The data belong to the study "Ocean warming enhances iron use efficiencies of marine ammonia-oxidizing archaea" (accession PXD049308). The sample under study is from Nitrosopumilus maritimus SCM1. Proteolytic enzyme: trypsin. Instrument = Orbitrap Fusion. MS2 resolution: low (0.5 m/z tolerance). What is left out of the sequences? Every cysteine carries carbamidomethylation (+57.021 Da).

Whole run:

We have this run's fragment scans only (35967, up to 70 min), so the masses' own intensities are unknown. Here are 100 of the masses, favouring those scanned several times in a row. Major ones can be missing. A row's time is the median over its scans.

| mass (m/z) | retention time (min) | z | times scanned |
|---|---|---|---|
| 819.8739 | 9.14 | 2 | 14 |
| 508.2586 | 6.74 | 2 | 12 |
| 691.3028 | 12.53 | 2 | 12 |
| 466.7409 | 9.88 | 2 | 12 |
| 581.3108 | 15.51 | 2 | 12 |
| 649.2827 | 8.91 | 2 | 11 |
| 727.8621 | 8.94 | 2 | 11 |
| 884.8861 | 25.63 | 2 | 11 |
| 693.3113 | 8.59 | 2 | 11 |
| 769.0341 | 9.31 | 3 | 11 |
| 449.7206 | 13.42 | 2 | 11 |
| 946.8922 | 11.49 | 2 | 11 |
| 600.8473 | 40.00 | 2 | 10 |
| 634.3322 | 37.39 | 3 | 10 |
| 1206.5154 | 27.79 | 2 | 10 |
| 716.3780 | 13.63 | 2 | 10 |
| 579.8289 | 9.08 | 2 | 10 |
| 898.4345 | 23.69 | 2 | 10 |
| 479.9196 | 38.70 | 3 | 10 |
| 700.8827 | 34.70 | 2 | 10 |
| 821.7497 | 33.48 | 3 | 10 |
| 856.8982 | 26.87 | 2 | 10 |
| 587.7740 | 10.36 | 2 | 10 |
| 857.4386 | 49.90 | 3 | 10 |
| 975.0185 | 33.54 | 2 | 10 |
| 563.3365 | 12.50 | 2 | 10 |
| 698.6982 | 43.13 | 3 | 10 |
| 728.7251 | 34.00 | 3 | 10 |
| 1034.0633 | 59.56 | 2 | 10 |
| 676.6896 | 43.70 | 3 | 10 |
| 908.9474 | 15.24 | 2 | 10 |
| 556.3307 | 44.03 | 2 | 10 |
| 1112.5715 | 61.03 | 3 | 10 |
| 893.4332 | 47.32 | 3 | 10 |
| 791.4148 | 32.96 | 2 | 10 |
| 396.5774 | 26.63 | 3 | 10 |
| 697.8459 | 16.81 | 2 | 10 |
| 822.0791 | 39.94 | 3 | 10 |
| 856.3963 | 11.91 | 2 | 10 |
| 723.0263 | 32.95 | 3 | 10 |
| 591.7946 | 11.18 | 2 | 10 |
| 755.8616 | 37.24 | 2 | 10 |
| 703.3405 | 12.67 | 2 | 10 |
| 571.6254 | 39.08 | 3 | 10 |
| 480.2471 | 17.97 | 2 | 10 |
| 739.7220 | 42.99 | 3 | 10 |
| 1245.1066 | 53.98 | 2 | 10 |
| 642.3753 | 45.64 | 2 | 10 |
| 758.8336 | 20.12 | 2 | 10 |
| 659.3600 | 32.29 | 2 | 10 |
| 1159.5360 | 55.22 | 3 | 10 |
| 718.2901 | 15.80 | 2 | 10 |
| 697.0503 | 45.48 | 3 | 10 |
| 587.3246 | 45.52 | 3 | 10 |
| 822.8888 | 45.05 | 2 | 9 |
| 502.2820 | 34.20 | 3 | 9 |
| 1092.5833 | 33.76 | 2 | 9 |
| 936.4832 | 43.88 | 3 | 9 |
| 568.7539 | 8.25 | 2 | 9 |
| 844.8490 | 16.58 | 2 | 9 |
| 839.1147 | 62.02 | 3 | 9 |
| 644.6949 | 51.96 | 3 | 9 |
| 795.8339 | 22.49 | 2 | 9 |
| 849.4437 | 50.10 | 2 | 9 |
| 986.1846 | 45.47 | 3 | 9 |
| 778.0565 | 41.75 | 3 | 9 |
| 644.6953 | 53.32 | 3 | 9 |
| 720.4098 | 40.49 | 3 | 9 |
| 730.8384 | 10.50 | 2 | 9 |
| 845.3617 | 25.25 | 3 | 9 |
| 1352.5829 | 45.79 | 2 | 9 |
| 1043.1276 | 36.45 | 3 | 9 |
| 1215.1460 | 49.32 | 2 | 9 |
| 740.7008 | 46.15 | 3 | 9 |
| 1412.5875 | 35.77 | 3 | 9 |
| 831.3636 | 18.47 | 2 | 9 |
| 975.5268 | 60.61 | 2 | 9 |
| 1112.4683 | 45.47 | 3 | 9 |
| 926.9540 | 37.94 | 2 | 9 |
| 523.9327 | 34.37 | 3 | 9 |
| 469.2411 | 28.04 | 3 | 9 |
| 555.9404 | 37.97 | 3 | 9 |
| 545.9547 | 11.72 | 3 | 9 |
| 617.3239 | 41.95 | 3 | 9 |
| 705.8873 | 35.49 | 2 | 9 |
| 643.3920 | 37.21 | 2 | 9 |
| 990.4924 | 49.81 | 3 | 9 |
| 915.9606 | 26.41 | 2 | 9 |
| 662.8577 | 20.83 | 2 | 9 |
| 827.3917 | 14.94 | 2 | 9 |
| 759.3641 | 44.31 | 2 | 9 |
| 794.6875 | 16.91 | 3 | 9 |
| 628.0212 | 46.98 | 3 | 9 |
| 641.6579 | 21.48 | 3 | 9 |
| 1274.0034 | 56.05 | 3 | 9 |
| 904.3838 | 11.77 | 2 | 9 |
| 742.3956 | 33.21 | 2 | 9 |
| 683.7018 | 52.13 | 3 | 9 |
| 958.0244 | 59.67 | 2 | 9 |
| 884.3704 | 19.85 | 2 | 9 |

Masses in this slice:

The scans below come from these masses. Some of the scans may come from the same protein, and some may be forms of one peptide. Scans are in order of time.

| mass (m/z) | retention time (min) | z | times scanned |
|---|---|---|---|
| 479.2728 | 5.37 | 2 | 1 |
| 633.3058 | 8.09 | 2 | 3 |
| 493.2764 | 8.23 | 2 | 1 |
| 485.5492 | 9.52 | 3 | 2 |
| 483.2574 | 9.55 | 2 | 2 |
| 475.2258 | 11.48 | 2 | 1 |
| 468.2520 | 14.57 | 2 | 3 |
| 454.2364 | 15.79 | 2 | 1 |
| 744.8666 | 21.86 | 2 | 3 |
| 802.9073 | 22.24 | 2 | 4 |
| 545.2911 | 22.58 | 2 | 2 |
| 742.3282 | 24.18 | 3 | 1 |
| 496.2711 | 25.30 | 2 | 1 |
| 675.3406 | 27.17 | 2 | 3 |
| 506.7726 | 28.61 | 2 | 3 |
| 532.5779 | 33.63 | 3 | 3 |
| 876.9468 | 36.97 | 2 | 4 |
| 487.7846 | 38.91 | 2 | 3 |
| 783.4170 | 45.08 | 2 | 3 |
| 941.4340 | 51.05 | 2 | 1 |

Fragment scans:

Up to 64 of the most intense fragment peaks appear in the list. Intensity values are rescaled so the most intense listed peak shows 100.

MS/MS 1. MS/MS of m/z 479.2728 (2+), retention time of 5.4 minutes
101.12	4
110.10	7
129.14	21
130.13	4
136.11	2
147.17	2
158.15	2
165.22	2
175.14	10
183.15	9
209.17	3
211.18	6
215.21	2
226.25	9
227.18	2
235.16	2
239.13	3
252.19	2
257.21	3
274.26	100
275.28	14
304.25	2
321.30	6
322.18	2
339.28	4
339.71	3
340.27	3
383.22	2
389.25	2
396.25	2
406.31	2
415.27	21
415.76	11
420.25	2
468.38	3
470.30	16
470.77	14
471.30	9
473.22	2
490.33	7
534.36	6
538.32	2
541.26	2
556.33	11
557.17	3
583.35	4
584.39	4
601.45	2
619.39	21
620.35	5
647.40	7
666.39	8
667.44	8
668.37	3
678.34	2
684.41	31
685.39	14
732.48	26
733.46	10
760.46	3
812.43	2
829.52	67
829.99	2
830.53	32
Rank 1: KPLETDVR
Certainty: near certain
Close rivals: nothing close
Fragment ions:
  101.12 a1
  158.15 y1-17
  175.14 y1
  209.17 b2-17
  226.25 b2
  257.21 y2-17
  274.26 y2
  321.30 b3-18
  339.28 b3
  389.25 y3
  415.27 y7^2
  468.38 b4
  470.30 precursor-18^2
  473.22 y4-17
  490.33 y4
  601.45 y5-18
  619.39 y5
  620.35 y5 13C
  666.39 b6-18
  667.44 b6-17
  668.37 b6-17 13C
  684.41 b6
  685.39 b6 13C
  732.48 y6
  733.46 y6 13C
  812.43 y7-17
  829.52 y7

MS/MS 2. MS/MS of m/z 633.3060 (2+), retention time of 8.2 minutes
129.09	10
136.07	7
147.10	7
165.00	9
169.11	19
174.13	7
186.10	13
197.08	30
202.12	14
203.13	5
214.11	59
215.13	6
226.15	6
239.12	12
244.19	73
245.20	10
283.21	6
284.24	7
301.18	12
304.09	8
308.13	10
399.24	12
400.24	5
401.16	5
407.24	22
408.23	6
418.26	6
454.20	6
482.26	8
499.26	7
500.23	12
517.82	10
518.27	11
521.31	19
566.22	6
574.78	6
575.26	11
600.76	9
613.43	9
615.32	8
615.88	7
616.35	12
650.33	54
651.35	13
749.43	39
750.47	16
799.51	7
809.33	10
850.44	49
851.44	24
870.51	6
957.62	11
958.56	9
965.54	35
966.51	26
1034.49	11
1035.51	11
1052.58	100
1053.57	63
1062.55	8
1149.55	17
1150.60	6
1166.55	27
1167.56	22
Rank 1: VNSDTVENYPK
Certainty: near certain
Close rivals: nothing close
Fragment ions:
  129.09 y1-18
  136.07 imm(Y)
  147.10 y1
  186.10 a2
  197.08 b2-17
  214.11 b2
  226.15 y2-18
  244.19 y2
  283.21 b3-18
  284.24 b3-17
  301.18 b3
  399.24 b4-17
  407.24 y3
  408.23 y3 13C
  499.26 b5-18
  500.23 b5-17
  517.82 y9-18^2
  521.31 y4
  574.78 y10-18^2
  616.35 b6
  650.33 y5
  651.35 y5 13C
  749.43 y6
  750.47 y6 13C
  850.44 y7
  851.44 y7 13C
  965.54 y8
  966.51 y8 13C
  1034.49 y9-18
  1052.58 y9
  1053.57 y9 13C
  1149.55 y10-17
  1150.60 y10-17 13C
  1166.55 y10
  1167.56 y10 13C

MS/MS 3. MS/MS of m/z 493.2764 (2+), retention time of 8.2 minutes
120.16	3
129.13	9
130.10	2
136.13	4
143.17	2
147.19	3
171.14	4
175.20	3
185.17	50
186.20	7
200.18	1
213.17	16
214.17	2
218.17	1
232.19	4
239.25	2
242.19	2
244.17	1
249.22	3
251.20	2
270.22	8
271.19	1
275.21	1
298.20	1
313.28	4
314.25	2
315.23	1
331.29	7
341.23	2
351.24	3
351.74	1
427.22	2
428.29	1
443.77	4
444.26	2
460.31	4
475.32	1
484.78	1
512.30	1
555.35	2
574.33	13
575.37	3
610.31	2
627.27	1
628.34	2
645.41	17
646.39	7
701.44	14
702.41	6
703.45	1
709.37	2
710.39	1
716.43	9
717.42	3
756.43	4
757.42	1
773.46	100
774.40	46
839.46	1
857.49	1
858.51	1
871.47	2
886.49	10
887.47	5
Rank 1: VLGAANEVGR
Certainty: near certain
Close rivals: nothing close
Fragment ions:
  175.20 y1
  185.17 a2
  213.17 b2
  232.19 y2
  242.19 a3
  270.22 b3
  331.29 y3
  443.77 y9^2
  460.31 y4
  574.33 y5
  575.37 y5 13C
  645.41 y6
  646.39 y6 13C
  716.43 y7
  717.42 y7 13C
  756.43 y8-17
  757.42 y8-17 13C
  773.46 y8
  774.40 y8 13C
  886.49 y9
  887.47 y9 13C

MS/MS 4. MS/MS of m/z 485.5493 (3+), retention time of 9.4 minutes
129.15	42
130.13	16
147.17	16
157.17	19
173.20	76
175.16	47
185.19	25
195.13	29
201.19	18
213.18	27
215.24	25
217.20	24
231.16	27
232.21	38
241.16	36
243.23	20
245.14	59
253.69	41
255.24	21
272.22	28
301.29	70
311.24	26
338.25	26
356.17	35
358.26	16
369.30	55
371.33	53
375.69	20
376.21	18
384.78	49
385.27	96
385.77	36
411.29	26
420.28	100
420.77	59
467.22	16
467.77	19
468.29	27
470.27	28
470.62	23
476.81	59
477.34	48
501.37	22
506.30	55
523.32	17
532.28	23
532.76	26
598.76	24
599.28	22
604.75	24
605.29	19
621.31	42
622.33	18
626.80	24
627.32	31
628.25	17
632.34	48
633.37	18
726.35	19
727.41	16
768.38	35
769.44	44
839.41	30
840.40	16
Rank 1: EEDELAFDHHGR
Certainty: near certain
Close rivals: nothing close
Fragment ions:
  157.17 y1-18
  175.16 y1
  185.19 y3^2
  231.16 a2
  232.21 y2
  241.16 b2-18
  253.69 y4^2
  311.24 y5^2
  356.17 b3-18
  369.30 y3
  384.78 y6^2
  420.28 y7^2
  476.81 y8^2
  506.30 y4
  598.76 y10^2
  621.31 y5
  622.33 y5 13C
  768.38 y6
  839.41 y7
  840.40 y7 13C

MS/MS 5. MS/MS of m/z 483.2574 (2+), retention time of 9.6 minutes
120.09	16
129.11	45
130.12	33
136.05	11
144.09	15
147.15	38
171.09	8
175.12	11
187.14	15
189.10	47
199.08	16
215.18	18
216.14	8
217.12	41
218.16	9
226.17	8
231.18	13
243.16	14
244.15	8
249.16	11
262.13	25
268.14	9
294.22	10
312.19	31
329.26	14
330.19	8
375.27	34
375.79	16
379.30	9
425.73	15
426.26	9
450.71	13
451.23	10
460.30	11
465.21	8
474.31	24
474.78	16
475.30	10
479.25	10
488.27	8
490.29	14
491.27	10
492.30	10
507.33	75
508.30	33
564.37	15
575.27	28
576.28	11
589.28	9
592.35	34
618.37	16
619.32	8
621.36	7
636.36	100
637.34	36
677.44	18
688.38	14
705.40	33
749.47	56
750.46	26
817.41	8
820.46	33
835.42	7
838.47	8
Rank 1: DTLEGFRK
Certainty: near certain
Close rivals: nothing close
Fragment ions:
  120.09 imm(F)
  129.11 y1-18
  147.15 y1
  189.10 a2
  199.08 b2-18
  217.12 b2
  312.19 b3-18
  330.19 b3
  375.27 y6^2
  425.73 y7^2
  474.31 precursor-18^2
  488.27 a5
  490.29 y4-17
  507.33 y4
  508.30 y4 13C
  618.37 y5-18
  636.36 y5
  637.34 y5 13C
  749.47 y6
  750.46 y6 13C

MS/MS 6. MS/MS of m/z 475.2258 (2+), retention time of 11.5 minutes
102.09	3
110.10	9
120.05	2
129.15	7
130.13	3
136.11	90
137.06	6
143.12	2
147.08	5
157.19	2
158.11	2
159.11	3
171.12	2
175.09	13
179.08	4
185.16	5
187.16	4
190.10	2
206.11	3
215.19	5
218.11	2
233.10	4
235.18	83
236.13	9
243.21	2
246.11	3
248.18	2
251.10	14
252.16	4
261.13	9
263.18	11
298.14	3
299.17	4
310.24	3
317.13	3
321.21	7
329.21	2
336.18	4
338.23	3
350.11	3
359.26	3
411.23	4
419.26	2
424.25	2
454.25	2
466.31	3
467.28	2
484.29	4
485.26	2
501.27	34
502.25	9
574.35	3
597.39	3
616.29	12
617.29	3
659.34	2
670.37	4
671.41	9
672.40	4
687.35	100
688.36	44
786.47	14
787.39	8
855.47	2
Rank 1: YVADYYR
Certainty: near certain
Close rivals: nothing close
Fragment ions:
  157.19 y1-18
  158.11 y1-17
  175.09 y1
  235.18 a2
  263.18 b2
  321.21 y2-17
  338.23 y2
  484.29 y3-17
  501.27 y3
  502.25 y3 13C
  616.29 y4
  617.29 y4 13C
  670.37 y5-17
  687.35 y5
  688.36 y5 13C
  786.47 y6
  787.39 y6 13C

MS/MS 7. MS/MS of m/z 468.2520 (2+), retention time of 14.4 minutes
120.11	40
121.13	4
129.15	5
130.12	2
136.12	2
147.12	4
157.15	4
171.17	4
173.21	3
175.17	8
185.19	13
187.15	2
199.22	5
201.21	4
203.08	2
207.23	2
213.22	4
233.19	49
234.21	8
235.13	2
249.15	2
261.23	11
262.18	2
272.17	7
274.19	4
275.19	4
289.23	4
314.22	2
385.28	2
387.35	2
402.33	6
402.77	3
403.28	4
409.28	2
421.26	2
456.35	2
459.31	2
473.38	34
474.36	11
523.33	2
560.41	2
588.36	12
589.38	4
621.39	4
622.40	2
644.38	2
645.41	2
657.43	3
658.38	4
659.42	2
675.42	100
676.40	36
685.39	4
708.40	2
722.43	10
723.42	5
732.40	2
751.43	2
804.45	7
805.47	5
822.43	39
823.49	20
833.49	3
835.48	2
Rank 1: IFSDAINR
Certainty: near certain
Close rivals: nothing close
Fragment ions:
  120.11 imm(F)
  157.15 y1-18
  175.17 y1
  233.19 a2
  261.23 b2
  272.17 y2-17
  289.23 y2
  402.33 y3
  459.31 precursor-18^2
  473.38 y4
  474.36 y4 13C
  588.36 y5
  589.38 y5 13C
  657.43 y6-18
  658.38 y6-17
  675.42 y6
  676.40 y6 13C
  804.45 y7-18
  822.43 y7
  823.49 y7 13C

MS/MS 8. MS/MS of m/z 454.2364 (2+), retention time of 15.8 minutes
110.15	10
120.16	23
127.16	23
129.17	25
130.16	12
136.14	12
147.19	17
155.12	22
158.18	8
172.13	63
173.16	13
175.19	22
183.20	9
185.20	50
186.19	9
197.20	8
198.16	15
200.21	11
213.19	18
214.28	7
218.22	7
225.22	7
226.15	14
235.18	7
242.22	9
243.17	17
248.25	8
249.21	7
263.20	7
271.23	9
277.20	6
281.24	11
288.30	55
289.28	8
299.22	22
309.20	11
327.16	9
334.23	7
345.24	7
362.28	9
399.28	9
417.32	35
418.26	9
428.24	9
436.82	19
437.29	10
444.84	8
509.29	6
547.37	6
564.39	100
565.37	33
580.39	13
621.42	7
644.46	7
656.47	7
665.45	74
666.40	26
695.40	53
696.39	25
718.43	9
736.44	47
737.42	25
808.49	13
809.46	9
Rank 1: GNATFELR
Certainty: near certain
Close rivals: nothing close
Fragment ions:
  120.16 imm(F)
  155.12 b2-17
  158.18 y1-17
  172.13 b2
  175.19 y1
  225.22 b3-18
  226.15 b3-17
  243.17 b3
  271.23 y2-17
  288.30 y2
  327.16 b4-17
  399.28 y3-18
  417.32 y3
  418.26 y3 13C
  547.37 y4-17
  564.39 y4
  565.37 y4 13C
  665.45 y5
  666.40 y5 13C
  718.43 y6-18
  736.44 y6
  737.42 y6 13C

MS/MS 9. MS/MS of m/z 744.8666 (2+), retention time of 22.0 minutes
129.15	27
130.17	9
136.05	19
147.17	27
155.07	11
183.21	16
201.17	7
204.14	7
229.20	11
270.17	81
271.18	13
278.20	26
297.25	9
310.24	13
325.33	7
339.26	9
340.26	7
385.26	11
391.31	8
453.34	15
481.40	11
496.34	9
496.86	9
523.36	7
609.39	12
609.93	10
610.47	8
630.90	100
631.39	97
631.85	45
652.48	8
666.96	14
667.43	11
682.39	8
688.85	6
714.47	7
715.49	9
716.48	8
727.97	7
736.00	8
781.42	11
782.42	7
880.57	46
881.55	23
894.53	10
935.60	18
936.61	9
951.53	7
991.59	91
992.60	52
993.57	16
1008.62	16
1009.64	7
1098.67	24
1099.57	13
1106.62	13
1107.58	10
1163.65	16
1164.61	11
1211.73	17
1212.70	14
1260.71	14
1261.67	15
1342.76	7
Rank 1: IDPGDPIEENVYK
Certainty: near certain
Close rivals: nothing close
Fragment ions:
  129.15 y1-18
  136.05 imm(Y)
  147.17 y1
  201.17 a2
  229.20 b2
  310.24 y2
  496.34 y8^2
  523.36 y4
  630.90 y11^2
  652.48 y5
  736.00 precursor-18^2
  781.42 y6
  782.42 y6 13C
  894.53 y7
  991.59 y8
  992.60 y8 13C
  1106.62 y9
  1107.58 y9 13C
  1163.65 y10
  1164.61 y10 13C
  1260.71 y11
  1342.76 b12

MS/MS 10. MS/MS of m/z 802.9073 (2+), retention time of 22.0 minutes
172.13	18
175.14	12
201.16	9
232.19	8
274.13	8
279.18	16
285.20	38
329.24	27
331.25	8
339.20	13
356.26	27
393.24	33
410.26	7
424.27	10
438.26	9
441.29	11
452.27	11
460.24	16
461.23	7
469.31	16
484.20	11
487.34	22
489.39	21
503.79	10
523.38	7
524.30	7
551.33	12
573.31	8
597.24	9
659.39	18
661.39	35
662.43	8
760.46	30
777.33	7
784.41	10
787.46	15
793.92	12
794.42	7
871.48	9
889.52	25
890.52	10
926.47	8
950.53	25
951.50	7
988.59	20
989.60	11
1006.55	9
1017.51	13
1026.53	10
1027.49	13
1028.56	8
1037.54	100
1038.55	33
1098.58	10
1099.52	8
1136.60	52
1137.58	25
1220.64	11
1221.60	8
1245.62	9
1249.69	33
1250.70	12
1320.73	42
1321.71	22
Rank 1: NGIALVSYQGDGTPGR
Certainty: near certain
Close rivals: nothing close
Fragment ions:
  172.13 b2
  175.14 y1
  232.19 y2
  285.20 b3
  329.24 y3
  339.20 b4-17
  356.26 b4
  441.29 a5
  452.27 b5-17
  469.31 b5
  487.34 y5
  551.33 b6-17
  659.39 y7
  787.46 y8
  793.92 precursor-18^2
  950.53 y9
  951.50 y9 13C
  1037.54 y10
  1038.55 y10 13C
  1136.60 y11
  1137.58 y11 13C
  1249.69 y12
  1250.70 y12 13C
  1320.73 y13
  1321.71 y13 13C

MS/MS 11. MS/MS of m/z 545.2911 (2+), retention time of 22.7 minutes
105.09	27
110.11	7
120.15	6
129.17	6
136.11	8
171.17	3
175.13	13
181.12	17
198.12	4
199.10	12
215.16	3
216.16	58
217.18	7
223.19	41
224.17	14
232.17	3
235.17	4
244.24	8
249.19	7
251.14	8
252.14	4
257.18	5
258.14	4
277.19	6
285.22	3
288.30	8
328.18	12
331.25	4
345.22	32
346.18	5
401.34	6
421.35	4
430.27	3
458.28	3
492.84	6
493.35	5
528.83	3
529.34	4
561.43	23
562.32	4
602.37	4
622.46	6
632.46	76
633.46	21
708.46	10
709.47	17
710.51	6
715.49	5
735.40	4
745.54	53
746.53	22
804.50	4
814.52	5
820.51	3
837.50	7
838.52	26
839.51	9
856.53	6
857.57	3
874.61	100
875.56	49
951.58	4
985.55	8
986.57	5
Rank 1: SQEIACILR
Certainty: near certain
Close rivals: nothing close
Fragment ions:
  175.13 y1
  198.12 b2-18
  199.10 b2-17
  216.16 b2
  288.30 y2
  328.18 b3-17
  345.22 b3
  401.34 y3
  430.27 a4
  458.28 b4
  529.34 b5
  561.43 y4
  562.32 y4 13C
  632.46 y5
  633.46 y5 13C
  745.54 y6
  746.53 y6 13C
  856.53 y7-18
  874.61 y7
  875.56 y7 13C
  985.55 y8-17
  986.57 y8-17 13C

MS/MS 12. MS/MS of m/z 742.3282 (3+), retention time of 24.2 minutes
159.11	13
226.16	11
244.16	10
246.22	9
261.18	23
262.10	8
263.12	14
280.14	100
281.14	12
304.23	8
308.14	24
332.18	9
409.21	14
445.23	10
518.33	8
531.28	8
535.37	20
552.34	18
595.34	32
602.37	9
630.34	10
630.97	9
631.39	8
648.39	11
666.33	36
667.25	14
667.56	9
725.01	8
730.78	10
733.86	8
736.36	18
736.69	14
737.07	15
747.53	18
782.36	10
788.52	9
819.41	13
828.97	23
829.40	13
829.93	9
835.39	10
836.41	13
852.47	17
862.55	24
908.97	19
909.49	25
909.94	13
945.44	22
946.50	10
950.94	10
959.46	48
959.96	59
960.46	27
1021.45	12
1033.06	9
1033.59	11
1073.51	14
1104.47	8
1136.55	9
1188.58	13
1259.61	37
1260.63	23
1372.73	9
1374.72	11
Rank 1: CFTCGNLIADKYDDYQNK
Certainty: near certain
Close rivals: nothing close
Fragment ions:
  244.16 y2-17
  261.18 y2
  280.14 a2
  308.14 b2
  409.21 b3
  552.34 y4
  630.34 y10^2
  736.36 precursor-18^3
  782.36 y6
  835.39 b7-18
  836.41 b7-17
  908.97 y15^2
  945.44 y7
  946.50 y7 13C
  959.46 y16^2
  1033.06 y17^2
  1073.51 y8
  1188.58 y9
  1259.61 y10
  1260.63 y10 13C
  1372.73 y11

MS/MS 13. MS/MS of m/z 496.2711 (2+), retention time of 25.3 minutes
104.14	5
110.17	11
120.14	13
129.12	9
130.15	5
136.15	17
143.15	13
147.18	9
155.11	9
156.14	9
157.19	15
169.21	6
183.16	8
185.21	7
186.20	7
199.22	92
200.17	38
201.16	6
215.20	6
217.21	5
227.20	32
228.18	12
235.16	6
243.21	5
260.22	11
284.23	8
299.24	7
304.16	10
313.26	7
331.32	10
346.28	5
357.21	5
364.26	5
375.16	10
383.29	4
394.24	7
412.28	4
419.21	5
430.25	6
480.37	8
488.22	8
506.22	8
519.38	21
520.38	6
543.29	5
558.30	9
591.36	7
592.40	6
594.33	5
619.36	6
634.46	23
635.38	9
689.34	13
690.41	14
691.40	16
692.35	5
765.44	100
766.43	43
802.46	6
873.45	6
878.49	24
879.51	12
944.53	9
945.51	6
Rank 1: IIMDGMALK
Certainty: near certain
Close rivals: nothing close
Fragment ions:
  104.14 imm(M)
  129.12 y1-18
  147.18 y1
  199.22 a2
  227.20 b2
  243.21 y2-17
  260.22 y2
  313.26 y3-18
  331.32 y3
  383.29 y7^2
  519.38 y5
  520.38 y5 13C
  634.46 y6
  635.38 y6 13C
  765.44 y7
  766.43 y7 13C
  878.49 y8
  879.51 y8 13C

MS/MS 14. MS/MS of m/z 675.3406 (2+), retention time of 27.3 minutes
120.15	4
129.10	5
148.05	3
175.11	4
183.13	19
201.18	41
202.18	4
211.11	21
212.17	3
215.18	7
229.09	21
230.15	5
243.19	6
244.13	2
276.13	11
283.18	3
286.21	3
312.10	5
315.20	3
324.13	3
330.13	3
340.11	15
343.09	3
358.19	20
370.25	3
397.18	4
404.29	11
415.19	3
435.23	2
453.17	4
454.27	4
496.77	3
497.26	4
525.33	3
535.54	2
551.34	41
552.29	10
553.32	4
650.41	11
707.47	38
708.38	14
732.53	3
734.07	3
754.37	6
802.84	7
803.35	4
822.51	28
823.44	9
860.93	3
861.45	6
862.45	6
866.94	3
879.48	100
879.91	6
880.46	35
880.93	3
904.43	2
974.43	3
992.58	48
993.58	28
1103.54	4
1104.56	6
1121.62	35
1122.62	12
Rank 1: EVELGDGVFQTR
Certainty: near certain
Close rivals: nothing close
Fragment ions:
  120.15 imm(F)
  175.11 y1
  201.18 a2
  211.11 b2-18
  229.09 b2
  276.13 y2
  330.13 a3
  340.11 b3-18
  358.19 b3
  404.29 y3
  496.77 y9^2
  551.34 y4
  552.29 y4 13C
  650.41 y5
  707.47 y6
  708.38 y6 13C
  822.51 y7
  823.44 y7 13C
  861.45 y8-18
  862.45 y8-17
  879.48 y8
  992.58 y9
  993.58 y9 13C
  1103.54 y10-18
  1104.56 y10-17
  1121.62 y10
  1122.62 y10 13C

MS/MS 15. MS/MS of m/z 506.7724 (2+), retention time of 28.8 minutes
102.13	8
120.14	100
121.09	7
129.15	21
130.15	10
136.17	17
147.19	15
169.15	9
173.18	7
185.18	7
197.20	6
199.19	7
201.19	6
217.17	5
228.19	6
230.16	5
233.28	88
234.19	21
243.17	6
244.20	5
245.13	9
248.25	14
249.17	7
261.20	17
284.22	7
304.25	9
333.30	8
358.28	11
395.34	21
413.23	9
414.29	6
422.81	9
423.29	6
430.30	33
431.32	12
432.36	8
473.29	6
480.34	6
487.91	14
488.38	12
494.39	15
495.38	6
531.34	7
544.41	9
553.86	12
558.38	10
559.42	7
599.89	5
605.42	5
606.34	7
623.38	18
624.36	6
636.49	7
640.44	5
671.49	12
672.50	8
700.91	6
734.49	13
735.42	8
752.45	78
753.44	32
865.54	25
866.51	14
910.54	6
Rank 1: FLEEVFTK
Certainty: near certain
Close rivals: nothing close
Fragment ions:
  129.15 y1-18
  147.19 y1
  230.16 y2-18
  233.28 a2
  243.17 b2-18
  248.25 y2
  261.20 b2
  395.34 y3
  494.39 y4
  495.38 y4 13C
  605.42 y5-18
  606.34 y5-17
  623.38 y5
  624.36 y5 13C
  734.49 y6-18
  752.45 y6
  753.44 y6 13C
  865.54 y7
  866.51 b7

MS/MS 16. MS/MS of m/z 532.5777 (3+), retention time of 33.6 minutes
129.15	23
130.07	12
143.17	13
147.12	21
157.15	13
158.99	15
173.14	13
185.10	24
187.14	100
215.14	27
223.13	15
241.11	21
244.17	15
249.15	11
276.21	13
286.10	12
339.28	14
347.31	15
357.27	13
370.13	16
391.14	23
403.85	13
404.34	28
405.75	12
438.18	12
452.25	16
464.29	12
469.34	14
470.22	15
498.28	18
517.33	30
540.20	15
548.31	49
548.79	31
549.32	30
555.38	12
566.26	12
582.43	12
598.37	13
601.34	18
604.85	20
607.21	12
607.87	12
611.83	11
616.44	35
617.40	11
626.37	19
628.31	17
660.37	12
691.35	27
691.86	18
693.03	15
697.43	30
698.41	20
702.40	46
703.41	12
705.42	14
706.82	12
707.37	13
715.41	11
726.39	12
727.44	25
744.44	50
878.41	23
Rank 1: DVCDDLYNHFGIK
Certainty: near certain
Close rivals: nothing close
Fragment ions:
  129.15 y1-18
  147.12 y1
  187.14 a2
  215.14 b2
  464.29 y4
  498.28 b8^2
  601.34 y5
  691.35 y11^2
  715.41 y6
  878.41 y7

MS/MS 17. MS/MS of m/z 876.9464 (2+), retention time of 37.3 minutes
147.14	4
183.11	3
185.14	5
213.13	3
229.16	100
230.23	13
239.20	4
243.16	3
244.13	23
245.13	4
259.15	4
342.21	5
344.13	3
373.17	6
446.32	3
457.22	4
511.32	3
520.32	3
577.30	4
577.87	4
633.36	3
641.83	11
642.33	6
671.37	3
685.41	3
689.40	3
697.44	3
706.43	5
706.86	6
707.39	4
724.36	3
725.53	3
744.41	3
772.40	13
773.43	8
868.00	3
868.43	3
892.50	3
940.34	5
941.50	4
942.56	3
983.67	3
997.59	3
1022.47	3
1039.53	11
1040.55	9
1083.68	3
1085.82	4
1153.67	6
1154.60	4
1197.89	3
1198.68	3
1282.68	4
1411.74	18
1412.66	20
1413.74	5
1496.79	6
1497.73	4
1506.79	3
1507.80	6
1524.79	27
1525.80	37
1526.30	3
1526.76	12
Rank 1: FGLETHSPAVNEEIPI
Certainty: near certain
Close rivals: nothing close
Fragment ions:
  229.16 y2
  342.21 y3
  520.32 a5
  641.83 b12^2
  685.41 b6
  744.41 a7
  772.40 b7
  868.00 precursor-18^2
  940.34 b9
  941.50 b9 13C
  1039.53 b10
  1040.55 b10 13C
  1153.67 b11
  1154.60 b11 13C
  1282.68 b12
  1411.74 b13
  1412.66 b13 13C
  1496.79 a14
  1506.79 b14-18
  1507.80 b14-17
  1524.79 b14

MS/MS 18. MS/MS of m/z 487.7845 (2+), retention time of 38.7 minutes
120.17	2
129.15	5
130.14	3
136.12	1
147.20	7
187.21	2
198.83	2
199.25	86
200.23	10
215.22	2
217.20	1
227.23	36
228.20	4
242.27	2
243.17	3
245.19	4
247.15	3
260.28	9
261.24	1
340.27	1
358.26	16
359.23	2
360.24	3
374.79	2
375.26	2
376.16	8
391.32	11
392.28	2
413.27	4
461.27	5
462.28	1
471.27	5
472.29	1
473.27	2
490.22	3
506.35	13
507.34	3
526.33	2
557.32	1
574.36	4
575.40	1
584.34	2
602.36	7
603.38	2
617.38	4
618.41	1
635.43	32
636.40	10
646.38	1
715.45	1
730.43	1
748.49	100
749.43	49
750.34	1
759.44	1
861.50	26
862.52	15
Rank 1: LLIEDMLK
Certainty: near certain
Close rivals: nothing close
Fragment ions:
  129.15 y1-18
  147.20 y1
  199.25 a2
  227.23 b2
  243.17 y2-17
  260.28 y2
  374.79 y6^2
  391.32 y3
  392.28 y3 13C
  506.35 y4
  507.34 y4 13C
  584.34 b5
  617.38 y5-18
  635.43 y5
  636.40 y5 13C
  715.45 b6
  748.49 y6
  749.43 y6 13C
  861.50 y7
  862.52 y7 13C

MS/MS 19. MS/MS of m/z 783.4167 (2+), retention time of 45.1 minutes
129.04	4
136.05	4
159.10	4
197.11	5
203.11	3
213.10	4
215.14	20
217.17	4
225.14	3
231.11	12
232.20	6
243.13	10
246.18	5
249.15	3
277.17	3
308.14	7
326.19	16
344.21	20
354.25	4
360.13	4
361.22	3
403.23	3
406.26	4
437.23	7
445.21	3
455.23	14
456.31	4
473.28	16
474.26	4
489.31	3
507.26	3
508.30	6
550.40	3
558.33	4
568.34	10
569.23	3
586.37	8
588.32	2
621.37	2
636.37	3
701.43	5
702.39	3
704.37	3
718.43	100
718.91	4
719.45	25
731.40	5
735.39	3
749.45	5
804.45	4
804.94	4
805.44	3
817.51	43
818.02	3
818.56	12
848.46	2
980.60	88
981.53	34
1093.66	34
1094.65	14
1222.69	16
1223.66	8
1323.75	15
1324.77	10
Rank 1: EITELYVPIFEGR
Certainty: near certain
Close rivals: nothing close
Fragment ions:
  136.05 imm(Y)
  215.14 a2 or y2-17
  225.14 b2-18
  232.20 y2
  243.13 b2
  326.19 b3-18
  344.21 b3
  361.22 y3
  445.21 a4
  455.23 b4-18
  456.31 b4-18 13C
  473.28 b4
  474.26 b4 13C
  508.30 y4
  558.33 a5
  568.34 b5-18
  569.23 b5-18 13C
  586.37 b5
  621.37 y5
  701.43 y6-17
  702.39 y6-17 13C
  718.43 y6
  718.91 y12^2
  731.40 b6-18
  749.45 b6
  817.51 y7
  848.46 b7
  980.60 y8
  981.53 y8 13C
  1093.66 y9
  1094.65 y9 13C
  1222.69 y10
  1223.66 y10 13C
  1323.75 y11
  1324.77 y11 13C

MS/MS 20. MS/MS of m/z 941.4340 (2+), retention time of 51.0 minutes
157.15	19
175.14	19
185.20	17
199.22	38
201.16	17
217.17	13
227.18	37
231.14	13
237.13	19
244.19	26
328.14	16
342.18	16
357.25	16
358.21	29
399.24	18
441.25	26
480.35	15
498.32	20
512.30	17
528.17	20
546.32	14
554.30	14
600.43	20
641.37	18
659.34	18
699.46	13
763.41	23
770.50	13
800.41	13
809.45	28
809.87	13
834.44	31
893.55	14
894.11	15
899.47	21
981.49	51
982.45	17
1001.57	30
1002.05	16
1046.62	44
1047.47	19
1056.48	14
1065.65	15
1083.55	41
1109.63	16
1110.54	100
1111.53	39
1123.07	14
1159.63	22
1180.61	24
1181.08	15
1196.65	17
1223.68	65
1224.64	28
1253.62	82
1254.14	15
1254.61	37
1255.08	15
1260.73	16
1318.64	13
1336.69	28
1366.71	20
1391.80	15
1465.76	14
Rank 1: ESEAELIEFANEVMDR
Certainty: near certain
Close rivals: nothing close
Fragment ions:
  157.15 y1-18
  175.14 y1
  199.22 b2-18
  217.17 b2
  328.14 b3-18
  399.24 b4-18
  528.17 b5-18
  546.32 b5
  641.37 b6-18
  659.34 b6
  763.41 y6
  834.44 y7
  981.49 y8
  982.45 y8 13C
  1110.54 y9
  1111.53 y9 13C
  1223.68 y10
  1224.64 y10 13C
  1336.69 y11
  1465.76 y12

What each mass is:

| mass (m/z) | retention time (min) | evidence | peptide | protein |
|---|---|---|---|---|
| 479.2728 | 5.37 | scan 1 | KPLETDVR | Uncharacterized protein (A9A3I4) |
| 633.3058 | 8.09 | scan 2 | VNSDTVENYPK | Uncharacterized protein (A9A3I4) |
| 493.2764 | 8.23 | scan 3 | VLGAANEVGR | Beta-lactamase domain protein (A9A4Y1) |
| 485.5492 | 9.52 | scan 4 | EEDELAFDHHGR | Uncharacterized protein (A9A3I4) |
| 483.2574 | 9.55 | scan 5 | DTLEGFRK | Glutamine synthetase (A9A3W7) |
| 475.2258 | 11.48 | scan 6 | YVADYYR | Uncharacterized protein (A9A3I4) |
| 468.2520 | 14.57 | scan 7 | IFSDAINR | Beta-lactamase domain protein (A9A4Y1) |
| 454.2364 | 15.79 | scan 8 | GNATFELR | Beta-lactamase domain protein (A9A4Y1) |
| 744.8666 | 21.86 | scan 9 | IDPGDPIEENVYK | Glutamine synthetase (A9A3W7) |
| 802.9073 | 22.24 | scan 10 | NGIALVSYQGDGTPGR | Beta-lactamase domain protein (A9A4Y1) |
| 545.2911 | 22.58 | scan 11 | SQEIACILR | Beta-lactamase domain protein (A9A4Y1) |
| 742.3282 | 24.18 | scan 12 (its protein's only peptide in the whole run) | CFTCGNLIADKYDDYQNK | rpo10 (rests on one peptide) |
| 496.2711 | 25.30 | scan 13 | IIMDGMALK | Beta-lactamase domain protein (A9A4Y1) |
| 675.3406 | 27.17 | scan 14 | EVELGDGVFQTR | Uncharacterized protein (A9A3I4) |
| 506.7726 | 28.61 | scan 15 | FLEEVFTK | Glutamine synthetase (A9A3W7) |
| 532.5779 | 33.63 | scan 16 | DVCDDLYNHFGIK | Glutamine synthetase (A9A3W7) |
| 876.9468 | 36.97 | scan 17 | FGLETHSPAVNEEIPI | Beta-lactamase domain protein (A9A4Y1) |
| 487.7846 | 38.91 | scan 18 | LLIEDMLK | Beta-lactamase domain protein (A9A4Y1) |
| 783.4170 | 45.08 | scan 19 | EITELYVPIFEGR | Uncharacterized protein (A9A3I4) |
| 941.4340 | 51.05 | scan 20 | ESEAELIEFANEVMDR | Beta-lactamase domain protein (A9A4Y1) |

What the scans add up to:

- Scans 1, 2, 4, 6, 14 and 19: 6 peptides of Uncharacterized protein (Nmar_1020, A9A3I4). These scans cover residues 64-70, 84-95, 125-136, 144-154, 184-191 and 201-213 of its 234 residues.
- Scans 3, 7, 8, 10, 11, 13, 17, 18 and 20: 9 peptides of Beta-lactamase domain protein (Nmar_1539, A9A4Y1). These scans cover residues 5-14, 91-98, 130-137, 200-215, 229-237, 245-253, 270-277, 322-337 and 406-421 of its 421 residues.
- Scans 5, 9, 15 and 16: 4 peptides of Glutamine synthetase (Nmar_1771, A9A3W7). These scans cover residues 194-214, 399-411 and 442-449 of its 481 residues.